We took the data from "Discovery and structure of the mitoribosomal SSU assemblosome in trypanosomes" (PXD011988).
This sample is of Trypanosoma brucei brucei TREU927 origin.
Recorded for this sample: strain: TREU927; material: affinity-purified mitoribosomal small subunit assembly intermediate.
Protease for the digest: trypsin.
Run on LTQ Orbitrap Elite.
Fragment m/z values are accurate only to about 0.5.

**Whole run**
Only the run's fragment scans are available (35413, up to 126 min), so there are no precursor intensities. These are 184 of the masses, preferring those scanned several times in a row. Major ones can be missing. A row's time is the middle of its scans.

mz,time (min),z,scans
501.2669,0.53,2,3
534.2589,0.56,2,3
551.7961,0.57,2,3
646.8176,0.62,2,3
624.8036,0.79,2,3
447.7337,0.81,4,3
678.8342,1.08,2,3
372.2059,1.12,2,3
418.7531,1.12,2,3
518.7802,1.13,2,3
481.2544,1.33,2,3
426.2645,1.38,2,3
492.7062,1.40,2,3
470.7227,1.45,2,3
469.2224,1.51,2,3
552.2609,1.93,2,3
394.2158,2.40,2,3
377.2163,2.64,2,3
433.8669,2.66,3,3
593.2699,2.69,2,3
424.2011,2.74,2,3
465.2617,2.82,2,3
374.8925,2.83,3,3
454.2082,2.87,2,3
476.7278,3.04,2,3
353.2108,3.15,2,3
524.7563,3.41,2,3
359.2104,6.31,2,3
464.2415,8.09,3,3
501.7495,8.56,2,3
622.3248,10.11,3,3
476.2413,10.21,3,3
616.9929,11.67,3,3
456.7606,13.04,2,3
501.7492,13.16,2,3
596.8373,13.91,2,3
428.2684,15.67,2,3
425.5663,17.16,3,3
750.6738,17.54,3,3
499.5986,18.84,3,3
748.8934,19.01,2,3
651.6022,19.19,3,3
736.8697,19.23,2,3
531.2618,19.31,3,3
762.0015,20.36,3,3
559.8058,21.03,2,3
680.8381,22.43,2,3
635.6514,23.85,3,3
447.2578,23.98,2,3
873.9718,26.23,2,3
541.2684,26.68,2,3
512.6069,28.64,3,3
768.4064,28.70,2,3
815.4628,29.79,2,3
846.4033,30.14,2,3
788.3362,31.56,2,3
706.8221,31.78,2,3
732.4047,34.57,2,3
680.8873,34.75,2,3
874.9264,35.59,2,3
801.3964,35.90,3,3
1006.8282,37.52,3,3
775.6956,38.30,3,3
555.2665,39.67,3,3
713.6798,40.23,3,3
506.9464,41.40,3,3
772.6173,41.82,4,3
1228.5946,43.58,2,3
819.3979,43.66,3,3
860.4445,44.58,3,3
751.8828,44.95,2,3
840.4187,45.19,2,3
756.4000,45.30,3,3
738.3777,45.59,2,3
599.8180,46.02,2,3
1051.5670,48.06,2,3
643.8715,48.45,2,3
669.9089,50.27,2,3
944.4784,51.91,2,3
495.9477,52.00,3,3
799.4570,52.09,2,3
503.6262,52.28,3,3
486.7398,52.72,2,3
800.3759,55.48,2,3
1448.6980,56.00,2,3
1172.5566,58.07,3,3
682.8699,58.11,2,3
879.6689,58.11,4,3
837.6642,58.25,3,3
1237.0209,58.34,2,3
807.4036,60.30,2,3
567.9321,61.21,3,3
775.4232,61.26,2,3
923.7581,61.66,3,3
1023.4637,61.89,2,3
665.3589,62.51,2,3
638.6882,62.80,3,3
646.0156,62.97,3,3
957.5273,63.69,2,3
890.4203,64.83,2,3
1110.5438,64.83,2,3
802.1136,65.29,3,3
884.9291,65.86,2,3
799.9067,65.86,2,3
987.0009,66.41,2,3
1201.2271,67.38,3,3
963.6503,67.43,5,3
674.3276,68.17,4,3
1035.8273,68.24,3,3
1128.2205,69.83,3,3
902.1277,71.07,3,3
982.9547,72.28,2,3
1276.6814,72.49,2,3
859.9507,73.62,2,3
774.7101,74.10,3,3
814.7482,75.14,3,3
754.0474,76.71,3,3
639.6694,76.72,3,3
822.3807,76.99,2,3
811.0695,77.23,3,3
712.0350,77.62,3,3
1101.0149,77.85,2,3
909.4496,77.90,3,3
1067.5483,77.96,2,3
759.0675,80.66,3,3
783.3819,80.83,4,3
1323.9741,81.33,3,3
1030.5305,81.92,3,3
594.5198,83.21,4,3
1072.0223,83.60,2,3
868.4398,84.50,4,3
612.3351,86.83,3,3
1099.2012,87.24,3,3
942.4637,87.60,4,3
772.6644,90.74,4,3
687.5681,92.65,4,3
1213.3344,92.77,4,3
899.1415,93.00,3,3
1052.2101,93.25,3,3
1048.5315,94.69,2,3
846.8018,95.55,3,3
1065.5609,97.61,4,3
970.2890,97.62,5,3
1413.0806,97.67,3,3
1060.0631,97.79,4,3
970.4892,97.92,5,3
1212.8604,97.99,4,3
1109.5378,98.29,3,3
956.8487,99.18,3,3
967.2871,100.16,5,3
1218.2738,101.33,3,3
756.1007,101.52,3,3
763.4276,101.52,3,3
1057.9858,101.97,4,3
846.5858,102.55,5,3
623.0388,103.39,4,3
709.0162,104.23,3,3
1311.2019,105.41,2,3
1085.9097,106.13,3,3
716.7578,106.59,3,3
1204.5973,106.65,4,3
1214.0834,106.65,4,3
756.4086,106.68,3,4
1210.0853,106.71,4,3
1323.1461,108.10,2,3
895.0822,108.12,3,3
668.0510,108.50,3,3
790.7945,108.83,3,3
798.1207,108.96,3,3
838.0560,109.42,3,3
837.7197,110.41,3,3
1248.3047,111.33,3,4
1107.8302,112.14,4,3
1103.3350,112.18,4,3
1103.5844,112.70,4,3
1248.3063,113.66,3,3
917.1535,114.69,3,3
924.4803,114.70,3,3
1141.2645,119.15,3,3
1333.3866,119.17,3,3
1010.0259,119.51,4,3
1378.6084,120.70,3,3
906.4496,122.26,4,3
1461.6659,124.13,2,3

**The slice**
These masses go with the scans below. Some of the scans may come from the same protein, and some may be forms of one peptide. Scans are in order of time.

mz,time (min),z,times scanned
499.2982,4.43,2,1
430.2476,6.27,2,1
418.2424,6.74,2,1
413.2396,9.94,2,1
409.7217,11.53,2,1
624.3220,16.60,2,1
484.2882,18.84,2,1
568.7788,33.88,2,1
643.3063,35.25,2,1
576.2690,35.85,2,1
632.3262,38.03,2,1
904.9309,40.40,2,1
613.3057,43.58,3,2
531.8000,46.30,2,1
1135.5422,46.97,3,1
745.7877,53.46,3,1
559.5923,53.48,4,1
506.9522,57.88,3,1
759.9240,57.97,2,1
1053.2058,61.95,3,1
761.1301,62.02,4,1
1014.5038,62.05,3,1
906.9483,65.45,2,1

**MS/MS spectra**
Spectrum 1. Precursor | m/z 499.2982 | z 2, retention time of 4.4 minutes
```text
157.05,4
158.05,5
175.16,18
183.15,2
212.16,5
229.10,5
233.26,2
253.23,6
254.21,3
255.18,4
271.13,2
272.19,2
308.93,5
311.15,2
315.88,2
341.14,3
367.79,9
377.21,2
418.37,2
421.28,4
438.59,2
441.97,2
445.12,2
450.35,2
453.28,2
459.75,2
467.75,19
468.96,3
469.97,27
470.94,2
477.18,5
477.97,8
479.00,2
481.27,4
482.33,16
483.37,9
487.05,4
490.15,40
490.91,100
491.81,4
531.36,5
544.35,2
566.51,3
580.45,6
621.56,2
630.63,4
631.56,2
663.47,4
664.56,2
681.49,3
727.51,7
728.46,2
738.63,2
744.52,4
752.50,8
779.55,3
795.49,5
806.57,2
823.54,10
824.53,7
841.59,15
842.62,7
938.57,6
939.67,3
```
Top candidate: RPNVITAAR, 99%
Source protein: Uncharacterized protein (Tb10.70.3940, Q38BP8)
Labelled peaks: 158.05 y1-NH3; 175.16 y1; 229.10 y2-NH3; 254.21 b2; 367.79 b7-H2O^2; 421.28 y8^2; 490.15 precursor-H2O^2; 531.36 y5; 580.45 b5; 663.47 b6-H2O; 681.49 b6; 727.51 y7-NH3; 728.46 y7-NH3 iso1; 744.52 y7; 752.50 b7; 795.49 a8; 823.54 b8; 841.59 y8; 842.62 y8 iso1

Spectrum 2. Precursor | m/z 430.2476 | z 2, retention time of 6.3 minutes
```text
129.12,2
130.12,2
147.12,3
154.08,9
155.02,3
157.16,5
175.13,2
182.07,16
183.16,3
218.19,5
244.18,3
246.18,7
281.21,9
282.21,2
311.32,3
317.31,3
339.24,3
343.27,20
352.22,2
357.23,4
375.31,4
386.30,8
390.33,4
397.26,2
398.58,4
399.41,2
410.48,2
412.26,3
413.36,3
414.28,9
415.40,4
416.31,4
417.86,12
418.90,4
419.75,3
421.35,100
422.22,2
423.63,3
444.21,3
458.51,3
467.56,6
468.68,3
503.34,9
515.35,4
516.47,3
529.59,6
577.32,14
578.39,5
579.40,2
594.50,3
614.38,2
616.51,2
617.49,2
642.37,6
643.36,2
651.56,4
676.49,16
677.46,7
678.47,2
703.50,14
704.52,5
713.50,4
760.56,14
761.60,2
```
Top candidate: VGSIQEVK, 99%
Source protein: Uncharacterized protein (Tb10.70.3940, Q38BP8)
Labelled peaks: 130.12 y1-NH3; 147.12 y1; 157.16 b2; 244.18 b3; 246.18 y2; 339.24 b4-H2O; 343.27 y6-H2O^2; 375.31 y3; 421.35 precursor-H2O^2; 503.34 y4; 614.38 b6; 616.51 y5; 703.50 y6; 704.52 y6 iso1; 713.50 b7; 760.56 y7; 761.60 y7 iso1

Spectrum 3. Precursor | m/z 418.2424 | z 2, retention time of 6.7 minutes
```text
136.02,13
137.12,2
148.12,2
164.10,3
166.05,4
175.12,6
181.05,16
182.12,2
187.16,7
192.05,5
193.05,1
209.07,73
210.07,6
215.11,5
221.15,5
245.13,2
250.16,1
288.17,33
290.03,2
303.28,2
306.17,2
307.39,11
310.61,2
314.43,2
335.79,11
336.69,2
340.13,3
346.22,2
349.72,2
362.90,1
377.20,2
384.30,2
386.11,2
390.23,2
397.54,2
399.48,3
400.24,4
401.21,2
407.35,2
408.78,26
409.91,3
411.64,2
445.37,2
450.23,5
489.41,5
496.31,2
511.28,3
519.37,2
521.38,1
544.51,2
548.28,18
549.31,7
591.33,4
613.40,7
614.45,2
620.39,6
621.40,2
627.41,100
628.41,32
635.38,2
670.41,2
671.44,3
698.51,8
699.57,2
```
Top candidate: HAPLELR, 98%
Source protein: Uncharacterized protein (Tb10.70.3940, Q38BP8)
Labelled peaks: 175.12 y1; 181.05 a2; 209.07 b2; 288.17 y2; 400.24 y3-NH3; 548.28 b5; 549.31 b5 iso1; 627.41 y5; 628.41 y5 iso1; 698.51 y6; 699.57 y6 iso1

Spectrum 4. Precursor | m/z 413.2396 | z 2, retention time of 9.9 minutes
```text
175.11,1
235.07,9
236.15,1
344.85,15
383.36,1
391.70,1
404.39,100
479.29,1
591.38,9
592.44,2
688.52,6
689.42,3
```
Top candidate: HPGFVIR, 75%
Source protein: Uncharacterized protein (Tb10.70.3940, Q38BP8), if the peptide is right
Labelled peaks: 175.11 y1; 235.07 b2; 344.85 y6^2; 404.39 precursor-H2O^2; 591.38 y5; 592.44 y5 iso1; 688.52 y6; 689.42 y6 iso1

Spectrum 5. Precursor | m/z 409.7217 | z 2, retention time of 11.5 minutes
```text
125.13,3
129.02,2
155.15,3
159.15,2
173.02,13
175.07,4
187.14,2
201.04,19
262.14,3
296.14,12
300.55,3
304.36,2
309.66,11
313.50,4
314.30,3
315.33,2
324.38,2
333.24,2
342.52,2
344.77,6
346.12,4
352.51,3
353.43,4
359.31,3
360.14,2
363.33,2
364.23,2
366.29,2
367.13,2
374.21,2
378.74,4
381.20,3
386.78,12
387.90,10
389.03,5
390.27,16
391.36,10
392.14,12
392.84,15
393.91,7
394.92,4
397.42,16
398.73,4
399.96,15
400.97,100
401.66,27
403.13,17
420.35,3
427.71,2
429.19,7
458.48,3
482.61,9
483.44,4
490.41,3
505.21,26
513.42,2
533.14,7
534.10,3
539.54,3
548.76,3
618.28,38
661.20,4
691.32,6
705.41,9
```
Top candidate: LSLDGASR, 99%
Source protein: Uncharacterized protein (Tb10.70.3940, Q38BP8)
Labelled peaks: 173.02 a2; 175.07 y1; 201.04 b2; 262.14 y2; 296.14 b3-H2O; 309.66 y6^2; 333.24 y3; 390.27 y4; 400.97 precursor-H2O^2; 401.66 precursor-NH3^2; 429.19 b4; 505.21 y5; 618.28 y6; 705.41 y7

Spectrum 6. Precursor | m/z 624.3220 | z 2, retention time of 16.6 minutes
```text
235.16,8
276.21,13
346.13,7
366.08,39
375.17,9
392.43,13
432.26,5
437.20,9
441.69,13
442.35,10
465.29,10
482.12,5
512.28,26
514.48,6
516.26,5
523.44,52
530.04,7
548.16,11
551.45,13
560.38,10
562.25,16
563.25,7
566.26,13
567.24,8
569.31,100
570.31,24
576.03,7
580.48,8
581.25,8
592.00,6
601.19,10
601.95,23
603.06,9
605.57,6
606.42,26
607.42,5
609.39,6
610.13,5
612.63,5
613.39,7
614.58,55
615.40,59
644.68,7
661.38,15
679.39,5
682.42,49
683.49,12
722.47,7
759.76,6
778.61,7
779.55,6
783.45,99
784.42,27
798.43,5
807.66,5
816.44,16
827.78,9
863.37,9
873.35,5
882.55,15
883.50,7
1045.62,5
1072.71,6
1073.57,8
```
Top candidate: SDYVTLGHVTR, 99%
Source protein: Uncharacterized protein (Tb10.70.3940, Q38BP8)
Labelled peaks: 276.21 y2; 366.08 b3; 375.17 y3; 392.43 y7^2; 437.20 a4; 441.69 y8^2; 465.29 b4; 512.28 y4; 523.44 y9^2; 548.16 b5-H2O; 566.26 b5; 569.31 y5; 570.31 y5 iso1; 615.40 precursor-H2O^2; 661.38 b6-H2O; 679.39 b6; 682.42 y6; 683.49 y6 iso1; 783.45 y7; 784.42 y7 iso1; 873.35 b8; 882.55 y8; 883.50 y8 iso1; 1045.62 y9; 1073.57 b10

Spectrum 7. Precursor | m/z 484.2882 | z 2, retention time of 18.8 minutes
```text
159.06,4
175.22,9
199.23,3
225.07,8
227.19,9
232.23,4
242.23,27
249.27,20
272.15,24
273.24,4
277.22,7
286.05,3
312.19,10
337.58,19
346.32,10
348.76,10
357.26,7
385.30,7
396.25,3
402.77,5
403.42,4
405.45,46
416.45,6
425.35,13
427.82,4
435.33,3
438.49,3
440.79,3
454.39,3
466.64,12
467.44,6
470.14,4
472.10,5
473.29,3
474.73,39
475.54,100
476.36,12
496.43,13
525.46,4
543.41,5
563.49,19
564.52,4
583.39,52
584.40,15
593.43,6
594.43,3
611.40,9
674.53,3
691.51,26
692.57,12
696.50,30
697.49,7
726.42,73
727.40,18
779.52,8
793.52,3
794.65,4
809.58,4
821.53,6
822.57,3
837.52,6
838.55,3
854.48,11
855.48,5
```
Top candidate: SALLSALHR, 99%
Source protein: Uncharacterized protein (Tb10.70.3940, Q38BP8)
Labelled peaks: 159.06 b2; 175.22 y1; 272.15 b3; 312.19 y2; 348.76 y6^2; 385.30 b4; 405.45 y7^2; 425.35 y3; 454.39 b5-H2O; 475.54 precursor-H2O^2; 496.43 y4; 525.46 b6-H2O; 543.41 b6; 583.39 y5; 584.40 y5 iso1; 696.50 y6; 697.49 y6 iso1; 793.52 b8; 809.58 y7

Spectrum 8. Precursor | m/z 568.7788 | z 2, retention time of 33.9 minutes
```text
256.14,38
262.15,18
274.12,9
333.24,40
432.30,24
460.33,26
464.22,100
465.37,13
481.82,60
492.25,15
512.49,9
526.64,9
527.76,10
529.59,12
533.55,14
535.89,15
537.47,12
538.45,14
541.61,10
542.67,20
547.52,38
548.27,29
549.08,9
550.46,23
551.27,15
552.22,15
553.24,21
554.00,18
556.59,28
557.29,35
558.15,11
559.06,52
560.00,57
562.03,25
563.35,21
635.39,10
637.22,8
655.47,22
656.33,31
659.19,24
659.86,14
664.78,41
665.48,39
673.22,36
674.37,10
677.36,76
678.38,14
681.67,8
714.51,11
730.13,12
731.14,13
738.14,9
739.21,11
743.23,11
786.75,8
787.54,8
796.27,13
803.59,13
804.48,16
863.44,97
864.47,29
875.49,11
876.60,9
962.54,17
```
Top candidate: SSVWNVMASR, 99%
Source protein: Uncharacterized protein (Tb10.70.3940, Q38BP8)
Labelled peaks: 256.14 b3-H2O; 262.15 y2; 274.12 b3; 333.24 y3; 432.30 y7^2 or a4; 460.33 b4; 464.22 y4; 465.37 y4 iso1; 481.82 y8^2; 557.29 b5-NH3; 558.15 b5-NH3 iso1; 560.00 precursor-H2O^2; 563.35 y5; 656.33 b6-NH3; 673.22 b6; 674.37 b6 iso1; 677.36 y6; 678.38 y6 iso1; 804.48 b7; 863.44 y7; 864.47 y7 iso1; 875.49 b8; 962.54 y8

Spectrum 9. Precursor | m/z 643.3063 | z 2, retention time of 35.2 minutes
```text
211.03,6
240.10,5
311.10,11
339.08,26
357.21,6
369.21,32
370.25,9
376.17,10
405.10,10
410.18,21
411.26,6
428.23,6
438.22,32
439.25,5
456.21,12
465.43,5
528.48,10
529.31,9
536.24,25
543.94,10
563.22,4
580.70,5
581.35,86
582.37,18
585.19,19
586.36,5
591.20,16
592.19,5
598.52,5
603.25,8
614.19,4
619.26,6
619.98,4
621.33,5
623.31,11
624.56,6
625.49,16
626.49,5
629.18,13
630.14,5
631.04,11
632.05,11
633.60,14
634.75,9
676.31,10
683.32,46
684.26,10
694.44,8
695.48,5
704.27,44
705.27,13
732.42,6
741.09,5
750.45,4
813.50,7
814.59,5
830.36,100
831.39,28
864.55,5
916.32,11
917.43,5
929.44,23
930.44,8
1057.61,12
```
Top candidate: EVGAVFFC(+57.02)SNR, 90%
Source protein: Uncharacterized protein (Tb10.70.3940, Q38BP8)
Labelled peaks: 211.03 b2-H2O; 357.21 b4; 376.17 y3; 428.23 a5; 438.22 b5-H2O; 456.21 b5; 465.43 y7^2; 536.24 y4; 603.25 b6; 683.32 y5; 684.26 y5 iso1; 732.42 b7-H2O; 750.45 b7; 830.36 y6; 831.39 y6 iso1; 929.44 y7; 930.44 y7 iso1; 1057.61 y9

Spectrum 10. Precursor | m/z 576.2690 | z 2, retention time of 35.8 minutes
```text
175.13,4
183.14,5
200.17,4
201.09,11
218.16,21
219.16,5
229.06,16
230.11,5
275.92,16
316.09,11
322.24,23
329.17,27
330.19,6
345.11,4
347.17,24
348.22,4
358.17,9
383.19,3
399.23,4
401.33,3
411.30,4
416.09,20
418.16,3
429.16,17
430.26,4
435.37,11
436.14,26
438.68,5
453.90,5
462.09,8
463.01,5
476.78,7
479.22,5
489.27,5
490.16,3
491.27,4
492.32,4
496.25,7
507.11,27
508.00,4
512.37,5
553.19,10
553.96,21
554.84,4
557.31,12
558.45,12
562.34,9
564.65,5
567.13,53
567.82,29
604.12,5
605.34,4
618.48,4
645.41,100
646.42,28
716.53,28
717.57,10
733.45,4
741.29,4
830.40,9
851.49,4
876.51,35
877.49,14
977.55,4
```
Top candidate: C(+57.02)DC(+57.02)APLLFR, 99%
Source protein: Uncharacterized protein (Tb10.70.3940, Q38BP8)
Labelled peaks: 175.13 y1; 322.24 y2; 418.16 b3-H2O; 435.37 y3; 436.14 b3; 479.22 a4; 496.25 y8^2; 507.11 b4; 508.00 b4 iso1; 567.13 precursor-H2O^2; 604.12 b5; 645.41 y5; 646.42 y5 iso1; 716.53 y6; 717.57 y6 iso1; 830.40 b7; 876.51 y7; 877.49 y7 iso1; 977.55 b8

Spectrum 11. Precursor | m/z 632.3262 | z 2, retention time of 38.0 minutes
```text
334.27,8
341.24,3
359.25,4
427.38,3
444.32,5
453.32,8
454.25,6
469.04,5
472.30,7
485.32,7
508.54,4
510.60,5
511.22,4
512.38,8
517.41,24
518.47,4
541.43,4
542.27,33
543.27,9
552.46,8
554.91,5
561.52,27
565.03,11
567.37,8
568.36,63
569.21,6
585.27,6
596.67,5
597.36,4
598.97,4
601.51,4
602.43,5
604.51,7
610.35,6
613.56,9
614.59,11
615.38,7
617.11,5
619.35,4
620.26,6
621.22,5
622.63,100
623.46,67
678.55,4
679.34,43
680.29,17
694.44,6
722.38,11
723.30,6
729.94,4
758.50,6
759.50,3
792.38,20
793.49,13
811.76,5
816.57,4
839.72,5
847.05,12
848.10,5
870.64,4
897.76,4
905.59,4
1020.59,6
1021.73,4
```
Top candidate: AATDLLHGFYR, 99%
Source protein: Uncharacterized protein (Tb10.70.3940, Q38BP8)
Labelled peaks: 341.24 b4-H2O; 359.25 b4; 453.32 y7^2; 472.30 b5; 485.32 y3; 542.27 y4; 543.27 y4 iso1; 561.52 y9^2; 567.37 b6-H2O; 585.27 b6; 679.34 y5; 680.29 y5 iso1; 694.44 a7; 722.38 b7; 723.30 b7 iso1; 792.38 y6; 793.49 y6 iso1; 905.59 y7; 1020.59 y8; 1021.73 y8 iso1

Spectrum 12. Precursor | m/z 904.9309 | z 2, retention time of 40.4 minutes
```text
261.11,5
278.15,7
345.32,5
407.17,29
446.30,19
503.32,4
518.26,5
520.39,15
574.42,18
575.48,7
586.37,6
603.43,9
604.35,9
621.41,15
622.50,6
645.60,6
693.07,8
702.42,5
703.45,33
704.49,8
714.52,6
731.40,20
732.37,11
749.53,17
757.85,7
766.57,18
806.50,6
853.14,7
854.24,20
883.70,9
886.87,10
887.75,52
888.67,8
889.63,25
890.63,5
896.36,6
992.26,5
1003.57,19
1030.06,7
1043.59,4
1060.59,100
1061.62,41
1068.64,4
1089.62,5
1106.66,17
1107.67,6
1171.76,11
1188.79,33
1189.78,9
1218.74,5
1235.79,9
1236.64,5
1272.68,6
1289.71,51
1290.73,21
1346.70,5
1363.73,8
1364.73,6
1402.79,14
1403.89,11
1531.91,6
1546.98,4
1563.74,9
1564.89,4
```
Top candidate: NYELTQGNWEQTVAR, 99%
Source protein: Uncharacterized protein (Tb10.70.3940, Q38BP8)
Labelled peaks: 261.11 b2-NH3; 278.15 b2; 345.32 y3; 407.17 b3; 446.30 y4; 503.32 b4-NH3; 520.39 b4; 574.42 y5; 575.48 y5 iso1; 603.43 b5-H2O; 604.35 b5-NH3; 621.41 b5; 622.50 b5 iso1; 645.60 y11^2; 693.07 y12-H2O^2; 703.45 y6; 704.49 y6 iso1; 731.40 b6-H2O; 749.53 b6; 766.57 y13^2; 806.50 b7; 889.63 y7; 890.63 y7 iso1; 1003.57 y8; 1043.59 y9-NH3; 1060.59 y9; 1061.62 y9 iso1; 1089.62 b9-NH3; 1106.66 b9; 1107.67 b9 iso1; 1188.79 y10; 1189.78 y10 iso1; 1272.68 y11-NH3; 1289.71 y11; 1290.73 y11 iso1; 1346.70 b11-NH3; 1363.73 b11; 1364.73 b11 iso1; 1402.79 y12; 1403.89 y12 iso1; 1531.91 y13; 1563.74 b13; 1564.89 b13 iso1

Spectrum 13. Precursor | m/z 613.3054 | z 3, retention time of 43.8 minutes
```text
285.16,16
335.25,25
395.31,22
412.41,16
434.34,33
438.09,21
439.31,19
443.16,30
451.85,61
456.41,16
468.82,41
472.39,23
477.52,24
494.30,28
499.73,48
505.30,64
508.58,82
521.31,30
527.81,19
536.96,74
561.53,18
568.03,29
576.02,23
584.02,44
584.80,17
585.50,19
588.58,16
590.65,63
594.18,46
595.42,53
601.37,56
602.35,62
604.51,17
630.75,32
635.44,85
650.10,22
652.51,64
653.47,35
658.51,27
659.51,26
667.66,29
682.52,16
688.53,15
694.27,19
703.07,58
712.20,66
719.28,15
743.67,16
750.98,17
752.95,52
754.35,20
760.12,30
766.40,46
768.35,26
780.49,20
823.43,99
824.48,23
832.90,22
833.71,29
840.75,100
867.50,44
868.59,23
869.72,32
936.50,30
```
Top candidate: ELHAPQLLLGMNDAC(+57.02)R, 99%
Source protein: Uncharacterized protein (Tb10.70.3940, Q38BP8)
Labelled peaks: 335.25 y2; 395.31 b7^2; 412.41 y7^2; 451.85 b8^2; 468.82 y8^2; 508.58 b9^2; 521.31 y4; 536.96 b10^2; 602.35 b11^2; 635.44 y5; 743.67 b14-H2O^2; 766.40 y6; 823.43 y7; 824.48 y7 iso1; 936.50 y8

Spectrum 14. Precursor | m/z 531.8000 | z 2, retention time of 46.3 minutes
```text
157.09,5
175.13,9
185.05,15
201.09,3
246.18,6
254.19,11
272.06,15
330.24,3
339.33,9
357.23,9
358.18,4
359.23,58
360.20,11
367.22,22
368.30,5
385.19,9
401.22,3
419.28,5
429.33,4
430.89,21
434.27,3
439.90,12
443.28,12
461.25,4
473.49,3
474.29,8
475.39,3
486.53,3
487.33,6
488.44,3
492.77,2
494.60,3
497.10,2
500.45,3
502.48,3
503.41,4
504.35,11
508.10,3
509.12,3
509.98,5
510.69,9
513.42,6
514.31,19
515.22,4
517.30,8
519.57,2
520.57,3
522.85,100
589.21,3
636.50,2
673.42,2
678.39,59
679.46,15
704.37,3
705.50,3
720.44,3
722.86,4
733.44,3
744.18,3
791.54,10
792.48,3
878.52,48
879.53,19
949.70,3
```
Top candidate: IASLFGDLAR, 99%
Source protein: Uncharacterized protein (Tb10.70.3940, Q38BP8)
Labelled peaks: 175.13 y1; 185.05 b2; 246.18 y2; 254.19 b3-H2O; 272.06 b3; 357.23 a4; 359.23 y3; 360.20 y3 iso1; 367.22 b4-H2O; 368.30 b4-H2O iso1; 385.19 b4; 430.89 y8-H2O^2; 439.90 y8^2; 474.29 y4; 504.35 a5; 514.31 b5-H2O or y5-NH3; 522.85 precursor-H2O^2; 678.39 y6; 679.46 y6 iso1; 704.37 b7; 791.54 y7; 792.48 y7 iso1; 878.52 y8; 879.53 y8 iso1

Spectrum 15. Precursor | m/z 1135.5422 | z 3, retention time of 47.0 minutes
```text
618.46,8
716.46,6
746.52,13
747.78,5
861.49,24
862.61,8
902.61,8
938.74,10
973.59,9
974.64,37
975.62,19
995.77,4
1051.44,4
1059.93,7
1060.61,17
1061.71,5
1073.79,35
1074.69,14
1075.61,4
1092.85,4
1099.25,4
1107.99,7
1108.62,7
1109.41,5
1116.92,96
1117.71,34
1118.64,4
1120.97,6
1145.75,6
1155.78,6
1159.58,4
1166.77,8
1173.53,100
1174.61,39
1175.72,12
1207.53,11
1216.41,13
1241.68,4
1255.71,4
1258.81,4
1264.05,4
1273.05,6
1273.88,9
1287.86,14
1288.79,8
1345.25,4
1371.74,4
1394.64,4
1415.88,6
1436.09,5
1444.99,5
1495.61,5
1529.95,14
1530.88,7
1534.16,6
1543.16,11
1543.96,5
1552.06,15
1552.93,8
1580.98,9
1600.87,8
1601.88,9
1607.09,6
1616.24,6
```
Top candidate: RC(+57.02)GVGADGEASLPSC(+57.02)SSLANQDVVLDQTTIGAR, 99%
Source protein: Uncharacterized protein (Tb10.70.3940, Q38BP8)
Labelled peaks: 618.46 y6; 716.46 b7; 746.52 y7; 861.49 y8; 862.61 y8 iso1; 902.61 b9; 938.74 b19^2; 973.59 b10; 974.64 y9; 975.62 y9 iso1; 995.77 b20^2; 1060.61 b11; 1061.71 b11 iso1; 1073.79 y10; 1074.69 y10 iso1; 1116.92 y21^2; 1166.77 b23^2; 1173.53 y22^2; 1216.41 b24^2; 1287.86 y12; 1288.79 y12 iso1; 1345.25 y26^2; 1415.88 y13; 1444.99 b28^2; 1529.95 y14; 1530.88 y14 iso1; 1552.06 b30^2; 1600.87 y15; 1601.88 y15 iso1

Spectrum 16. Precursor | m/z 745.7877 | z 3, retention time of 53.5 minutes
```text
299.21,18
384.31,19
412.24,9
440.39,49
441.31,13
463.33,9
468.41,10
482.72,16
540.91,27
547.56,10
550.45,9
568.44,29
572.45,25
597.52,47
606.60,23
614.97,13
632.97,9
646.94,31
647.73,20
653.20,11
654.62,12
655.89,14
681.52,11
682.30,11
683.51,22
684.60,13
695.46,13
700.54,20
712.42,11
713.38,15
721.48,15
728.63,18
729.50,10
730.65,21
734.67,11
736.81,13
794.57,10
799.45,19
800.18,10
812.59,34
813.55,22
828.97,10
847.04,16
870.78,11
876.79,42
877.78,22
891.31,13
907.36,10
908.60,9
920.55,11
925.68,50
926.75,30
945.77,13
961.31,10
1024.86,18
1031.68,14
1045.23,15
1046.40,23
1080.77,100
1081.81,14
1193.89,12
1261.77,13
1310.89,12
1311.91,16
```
Top candidate: LIIRPIAVSFTVLEDKPPVK, 99%
Source protein: Uncharacterized protein (Tb10.70.3940, Q38BP8)
Labelled peaks: 440.39 y4; 441.31 y4 iso1; 482.72 b9^2; 550.45 y5-H2O; 568.44 y5; 597.52 b11-H2O^2; 606.60 b11^2; 646.94 b12-H2O^2; 683.51 y6; 684.60 y6 iso1; 794.57 y7-H2O; 812.59 y7; 813.55 y7 iso1; 870.78 y16^2; 876.79 b8; 877.78 b8 iso1; 925.68 y8; 926.75 y8 iso1; 945.77 b9-H2O; 1024.86 y9; 1045.23 b19^2; 1193.89 b11-H2O; 1310.89 b12

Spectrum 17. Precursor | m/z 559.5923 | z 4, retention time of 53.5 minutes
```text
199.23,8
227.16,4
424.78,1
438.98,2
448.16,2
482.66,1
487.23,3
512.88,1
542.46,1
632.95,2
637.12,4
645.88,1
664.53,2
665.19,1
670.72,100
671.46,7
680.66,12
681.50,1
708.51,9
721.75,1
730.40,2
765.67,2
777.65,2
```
Top candidate: LIIRPIAVSFTVLEDKPPVK, 90%
Source protein: Uncharacterized protein (Tb10.70.3940, Q38BP8)
Labelled peaks: 199.23 a2; 227.16 b2; 438.98 b8^2; 487.23 y13^3; 637.12 y11^2; 670.72 y18^3; 671.46 y12-H2O^2; 680.66 y12^2; 708.51 y19^3; 730.40 y13^2; 777.65 b7

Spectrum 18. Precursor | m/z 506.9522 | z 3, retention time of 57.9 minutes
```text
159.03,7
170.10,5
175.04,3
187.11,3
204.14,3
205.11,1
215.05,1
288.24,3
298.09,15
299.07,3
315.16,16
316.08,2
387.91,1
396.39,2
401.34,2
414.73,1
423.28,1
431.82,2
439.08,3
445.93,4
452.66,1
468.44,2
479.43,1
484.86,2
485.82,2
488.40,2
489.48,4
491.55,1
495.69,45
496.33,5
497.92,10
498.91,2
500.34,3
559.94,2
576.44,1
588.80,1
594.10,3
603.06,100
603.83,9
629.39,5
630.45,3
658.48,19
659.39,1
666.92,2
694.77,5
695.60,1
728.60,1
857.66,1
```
Top candidate: WQPLHEVEVLLR, 99%
Source protein: Uncharacterized protein (Tb10.70.3940, Q38BP8)
Labelled peaks: 175.04 y1; 288.24 y2; 298.09 b2-NH3; 315.16 b2; 401.34 y3; 445.93 b7^2; 497.92 y8^2; 500.34 y4; 559.94 b9^2; 603.06 y10^2; 629.39 y5; 666.92 y11^2

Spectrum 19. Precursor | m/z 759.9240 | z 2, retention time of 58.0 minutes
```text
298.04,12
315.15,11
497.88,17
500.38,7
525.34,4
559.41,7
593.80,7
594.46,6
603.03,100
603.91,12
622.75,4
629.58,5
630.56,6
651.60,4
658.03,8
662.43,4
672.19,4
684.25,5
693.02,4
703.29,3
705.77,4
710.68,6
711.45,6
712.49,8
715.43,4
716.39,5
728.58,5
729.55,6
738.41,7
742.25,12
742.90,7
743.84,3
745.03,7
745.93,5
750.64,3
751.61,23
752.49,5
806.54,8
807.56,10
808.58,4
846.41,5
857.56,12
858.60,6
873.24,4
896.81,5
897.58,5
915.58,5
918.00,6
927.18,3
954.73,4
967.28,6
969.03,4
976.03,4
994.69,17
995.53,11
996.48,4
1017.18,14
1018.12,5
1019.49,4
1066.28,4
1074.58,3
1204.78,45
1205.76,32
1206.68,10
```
Same neutral mass as scan 18, at another charge and at about the same time. The peaks in common include that scan's b2, y4, y5, y8^2 and y10^2.
Top candidate: WQPLHEVEVLLR, 99%
Source protein: Uncharacterized protein (Tb10.70.3940, Q38BP8)
Labelled peaks: 298.04 b2-NH3; 315.15 b2; 497.88 y8^2; 500.38 y4; 525.34 b4; 603.03 y10^2; 629.58 y5; 662.43 b5; 711.45 y6-NH3; 728.58 y6; 857.56 y7; 858.60 y7 iso1; 994.69 y8; 995.53 y8 iso1; 1019.49 b8; 1204.78 y10; 1205.76 y10 iso1

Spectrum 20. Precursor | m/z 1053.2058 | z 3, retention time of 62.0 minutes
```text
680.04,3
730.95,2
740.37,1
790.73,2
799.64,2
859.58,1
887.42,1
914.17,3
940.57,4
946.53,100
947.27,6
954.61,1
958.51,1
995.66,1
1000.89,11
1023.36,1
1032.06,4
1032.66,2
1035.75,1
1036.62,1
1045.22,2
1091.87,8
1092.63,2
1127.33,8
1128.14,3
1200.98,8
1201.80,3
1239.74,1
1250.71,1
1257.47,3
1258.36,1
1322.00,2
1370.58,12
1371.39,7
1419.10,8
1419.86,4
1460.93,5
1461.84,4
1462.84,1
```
Top candidate: GTYPPELFAPEETKHPIMTNTSMLAILR, 90%
Source protein: Uncharacterized protein (Tb10.70.3940, Q38BP8)
Labelled peaks: 946.53 y25^3; 1000.89 y26^3; 1091.87 y19^2; 1127.33 y20^2; 1200.98 y21^2; 1257.47 y22^2; 1322.00 y23^2; 1419.10 y25^2; 1460.93 y13; 1461.84 y13 iso1

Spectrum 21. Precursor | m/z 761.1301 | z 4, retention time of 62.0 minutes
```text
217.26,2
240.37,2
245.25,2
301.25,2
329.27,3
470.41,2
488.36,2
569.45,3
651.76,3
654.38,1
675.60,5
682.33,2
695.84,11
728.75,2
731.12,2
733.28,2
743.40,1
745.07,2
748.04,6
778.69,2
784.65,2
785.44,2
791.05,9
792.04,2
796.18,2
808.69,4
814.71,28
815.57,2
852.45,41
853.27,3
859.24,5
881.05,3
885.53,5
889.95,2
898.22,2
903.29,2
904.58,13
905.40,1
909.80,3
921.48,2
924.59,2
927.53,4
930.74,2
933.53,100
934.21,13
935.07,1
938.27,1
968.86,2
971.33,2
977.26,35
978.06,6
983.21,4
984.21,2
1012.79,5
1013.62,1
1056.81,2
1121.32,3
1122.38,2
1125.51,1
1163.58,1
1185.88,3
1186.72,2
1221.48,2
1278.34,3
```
Top candidate: LMSGVLAEEFFTTPDRSDYVTLGHVTR, 99%
Source protein: Uncharacterized protein (Tb10.70.3940, Q38BP8)
Labelled peaks: 569.45 y5; 791.05 y20^3; 814.71 y21^3; 852.45 y22^3; 859.24 y15^2; 904.58 y24^3; 909.80 y16^2; 933.53 y25^3; 977.26 y26^3; 983.21 y17^2; 1056.81 y18^2; 1185.88 y20^2

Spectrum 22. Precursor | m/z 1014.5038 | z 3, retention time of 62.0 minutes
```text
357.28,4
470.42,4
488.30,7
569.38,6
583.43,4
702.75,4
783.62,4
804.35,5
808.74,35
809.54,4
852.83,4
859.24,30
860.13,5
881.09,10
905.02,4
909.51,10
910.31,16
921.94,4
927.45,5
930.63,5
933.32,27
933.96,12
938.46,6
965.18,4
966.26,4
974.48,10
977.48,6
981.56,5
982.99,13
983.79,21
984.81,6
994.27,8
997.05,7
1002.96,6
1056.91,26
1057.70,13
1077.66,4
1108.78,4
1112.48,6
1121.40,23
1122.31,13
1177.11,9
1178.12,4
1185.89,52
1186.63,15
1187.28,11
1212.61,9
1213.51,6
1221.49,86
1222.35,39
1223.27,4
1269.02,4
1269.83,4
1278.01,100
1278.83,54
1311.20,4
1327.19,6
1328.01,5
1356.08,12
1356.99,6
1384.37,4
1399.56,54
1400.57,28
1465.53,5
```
The same neutral mass as scan 21, at another charge and at about the same time. The peaks in common include that scan's y5, y15^2, y16^2, y17^2, y18^2 and y20^2.
Top candidate: LMSGVLAEEFFTTPDRSDYVTLGHVTR, 99%
Source protein: Uncharacterized protein (Tb10.70.3940, Q38BP8)
Labelled peaks: 357.28 y3-H2O; 488.30 b5; 569.38 y5; 583.43 b6-H2O; 808.74 y14^2; 859.24 y15^2; 909.51 y16^2; 930.63 b9; 974.48 y17-NH3^2 or y17-H2O^2; 982.99 y17^2; 1056.91 y18^2; 1077.66 b10; 1121.40 y19^2 or b20-H2O^2; 1185.89 y20^2; 1221.49 y21^2; 1278.01 y22^2; 1327.19 y23^2; 1356.08 y24^2; 1399.56 y25^2

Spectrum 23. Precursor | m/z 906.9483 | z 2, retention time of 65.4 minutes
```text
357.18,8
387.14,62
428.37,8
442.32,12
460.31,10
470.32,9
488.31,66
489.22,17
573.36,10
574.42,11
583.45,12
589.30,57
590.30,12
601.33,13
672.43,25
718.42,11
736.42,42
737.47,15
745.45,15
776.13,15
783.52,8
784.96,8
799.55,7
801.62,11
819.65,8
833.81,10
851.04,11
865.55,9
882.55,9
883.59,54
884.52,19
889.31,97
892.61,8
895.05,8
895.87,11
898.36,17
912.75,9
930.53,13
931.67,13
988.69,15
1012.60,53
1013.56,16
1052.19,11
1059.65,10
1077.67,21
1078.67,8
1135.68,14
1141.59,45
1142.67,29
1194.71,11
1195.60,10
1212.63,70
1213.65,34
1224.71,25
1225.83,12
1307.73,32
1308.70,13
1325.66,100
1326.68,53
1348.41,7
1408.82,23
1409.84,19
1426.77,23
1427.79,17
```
Relative to scan 22, this peptide measures about 1228.61 Da lighter. Recurring here: that scan's b9 and b10. Moved by the same mass, divided by the ion's charge: scan 22's y25^2 to 784.96 (y14^2 here).
Top candidate: LMSGVLAEEFFTTPDR, 99%
Source protein: Uncharacterized protein (Tb10.70.3940, Q38BP8)
Labelled peaks: 387.14 y3; 460.31 a5; 470.32 b5-H2O or y4-H2O; 488.31 y4 or b5; 573.36 a6; 583.45 b6-H2O; 589.30 y5; 590.30 y5 iso1; 601.33 b6; 672.43 b7; 718.42 y6-H2O; 736.42 y6; 737.47 y6 iso1; 783.52 b8-H2O; 784.96 y14^2; 801.62 b8; 865.55 y7-H2O; 883.59 y7; 884.52 y7 iso1; 930.53 b9; 1012.60 y8; 1013.56 y8 iso1; 1059.65 b10-H2O; 1077.67 b10; 1078.67 b10 iso1; 1141.59 y9; 1142.67 y9 iso1; 1212.63 y10; 1213.65 y10 iso1; 1224.71 b11; 1225.83 b11 iso1; 1307.73 b12-H2O; 1325.66 y11; 1326.68 y11 iso1; 1408.82 b13-H2O; 1409.84 b13-H2O iso1; 1426.77 b13; 1427.79 b13 iso1

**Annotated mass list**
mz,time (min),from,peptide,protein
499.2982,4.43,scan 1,RPNVITAAR,Uncharacterized protein (Q38BP8)
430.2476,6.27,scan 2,VGSIQEVK,Uncharacterized protein (Q38BP8)
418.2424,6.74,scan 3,HAPLELR,Uncharacterized protein (Q38BP8)
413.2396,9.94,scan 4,HPGFVIR (uncertain),"Uncharacterized protein (Q38BP8), if the peptide is right"
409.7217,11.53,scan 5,LSLDGASR,Uncharacterized protein (Q38BP8)
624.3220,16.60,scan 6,SDYVTLGHVTR,Uncharacterized protein (Q38BP8)
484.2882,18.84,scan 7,SALLSALHR,Uncharacterized protein (Q38BP8)
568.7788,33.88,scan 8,SSVWNVMASR,Uncharacterized protein (Q38BP8)
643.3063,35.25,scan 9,EVGAVFFC(+57.02)SNR,Uncharacterized protein (Q38BP8)
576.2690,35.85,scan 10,C(+57.02)DC(+57.02)APLLFR,Uncharacterized protein (Q38BP8)
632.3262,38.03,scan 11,AATDLLHGFYR,Uncharacterized protein (Q38BP8)
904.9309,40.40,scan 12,NYELTQGNWEQTVAR,Uncharacterized protein (Q38BP8)
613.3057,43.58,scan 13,ELHAPQLLLGMNDAC(+57.02)R,Uncharacterized protein (Q38BP8)
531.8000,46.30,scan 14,IASLFGDLAR,Uncharacterized protein (Q38BP8)
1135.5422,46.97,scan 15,RC(+57.02)GVGADGEASLPSC(+57.02)SSLANQDVVLDQTTIGAR,Uncharacterized protein (Q38BP8)
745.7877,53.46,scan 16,LIIRPIAVSFTVLEDKPPVK,Uncharacterized protein (Q38BP8)
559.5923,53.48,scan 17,LIIRPIAVSFTVLEDKPPVK,Uncharacterized protein (Q38BP8)
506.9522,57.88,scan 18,WQPLHEVEVLLR,Uncharacterized protein (Q38BP8)
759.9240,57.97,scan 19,WQPLHEVEVLLR,Uncharacterized protein (Q38BP8)
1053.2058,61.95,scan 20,GTYPPELFAPEETKHPIMTNTSMLAILR,Uncharacterized protein (Q38BP8)
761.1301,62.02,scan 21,LMSGVLAEEFFTTPDRSDYVTLGHVTR,Uncharacterized protein (Q38BP8)
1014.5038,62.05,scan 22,LMSGVLAEEFFTTPDRSDYVTLGHVTR,Uncharacterized protein (Q38BP8)
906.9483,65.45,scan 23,LMSGVLAEEFFTTPDR,Uncharacterized protein (Q38BP8)

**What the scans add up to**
- Scans 1, 2, 3, 5, 6, 7, 8, 9, 10, 11, 12, 13, 14, 15, 16, 17, 18, 19, 20, 21, 22 and 23: 19 peptides of Uncharacterized protein (Tb10.70.3940, Q38BP8). These scans cover residues 477-484, 489-510, 529-539, 546-565, 567-573, 578-586, 602-616, 631-640, 642-649, 703-746, 753-761, 763-782 and 816-875 of its 1802 residues. Scan 4 may belong here too.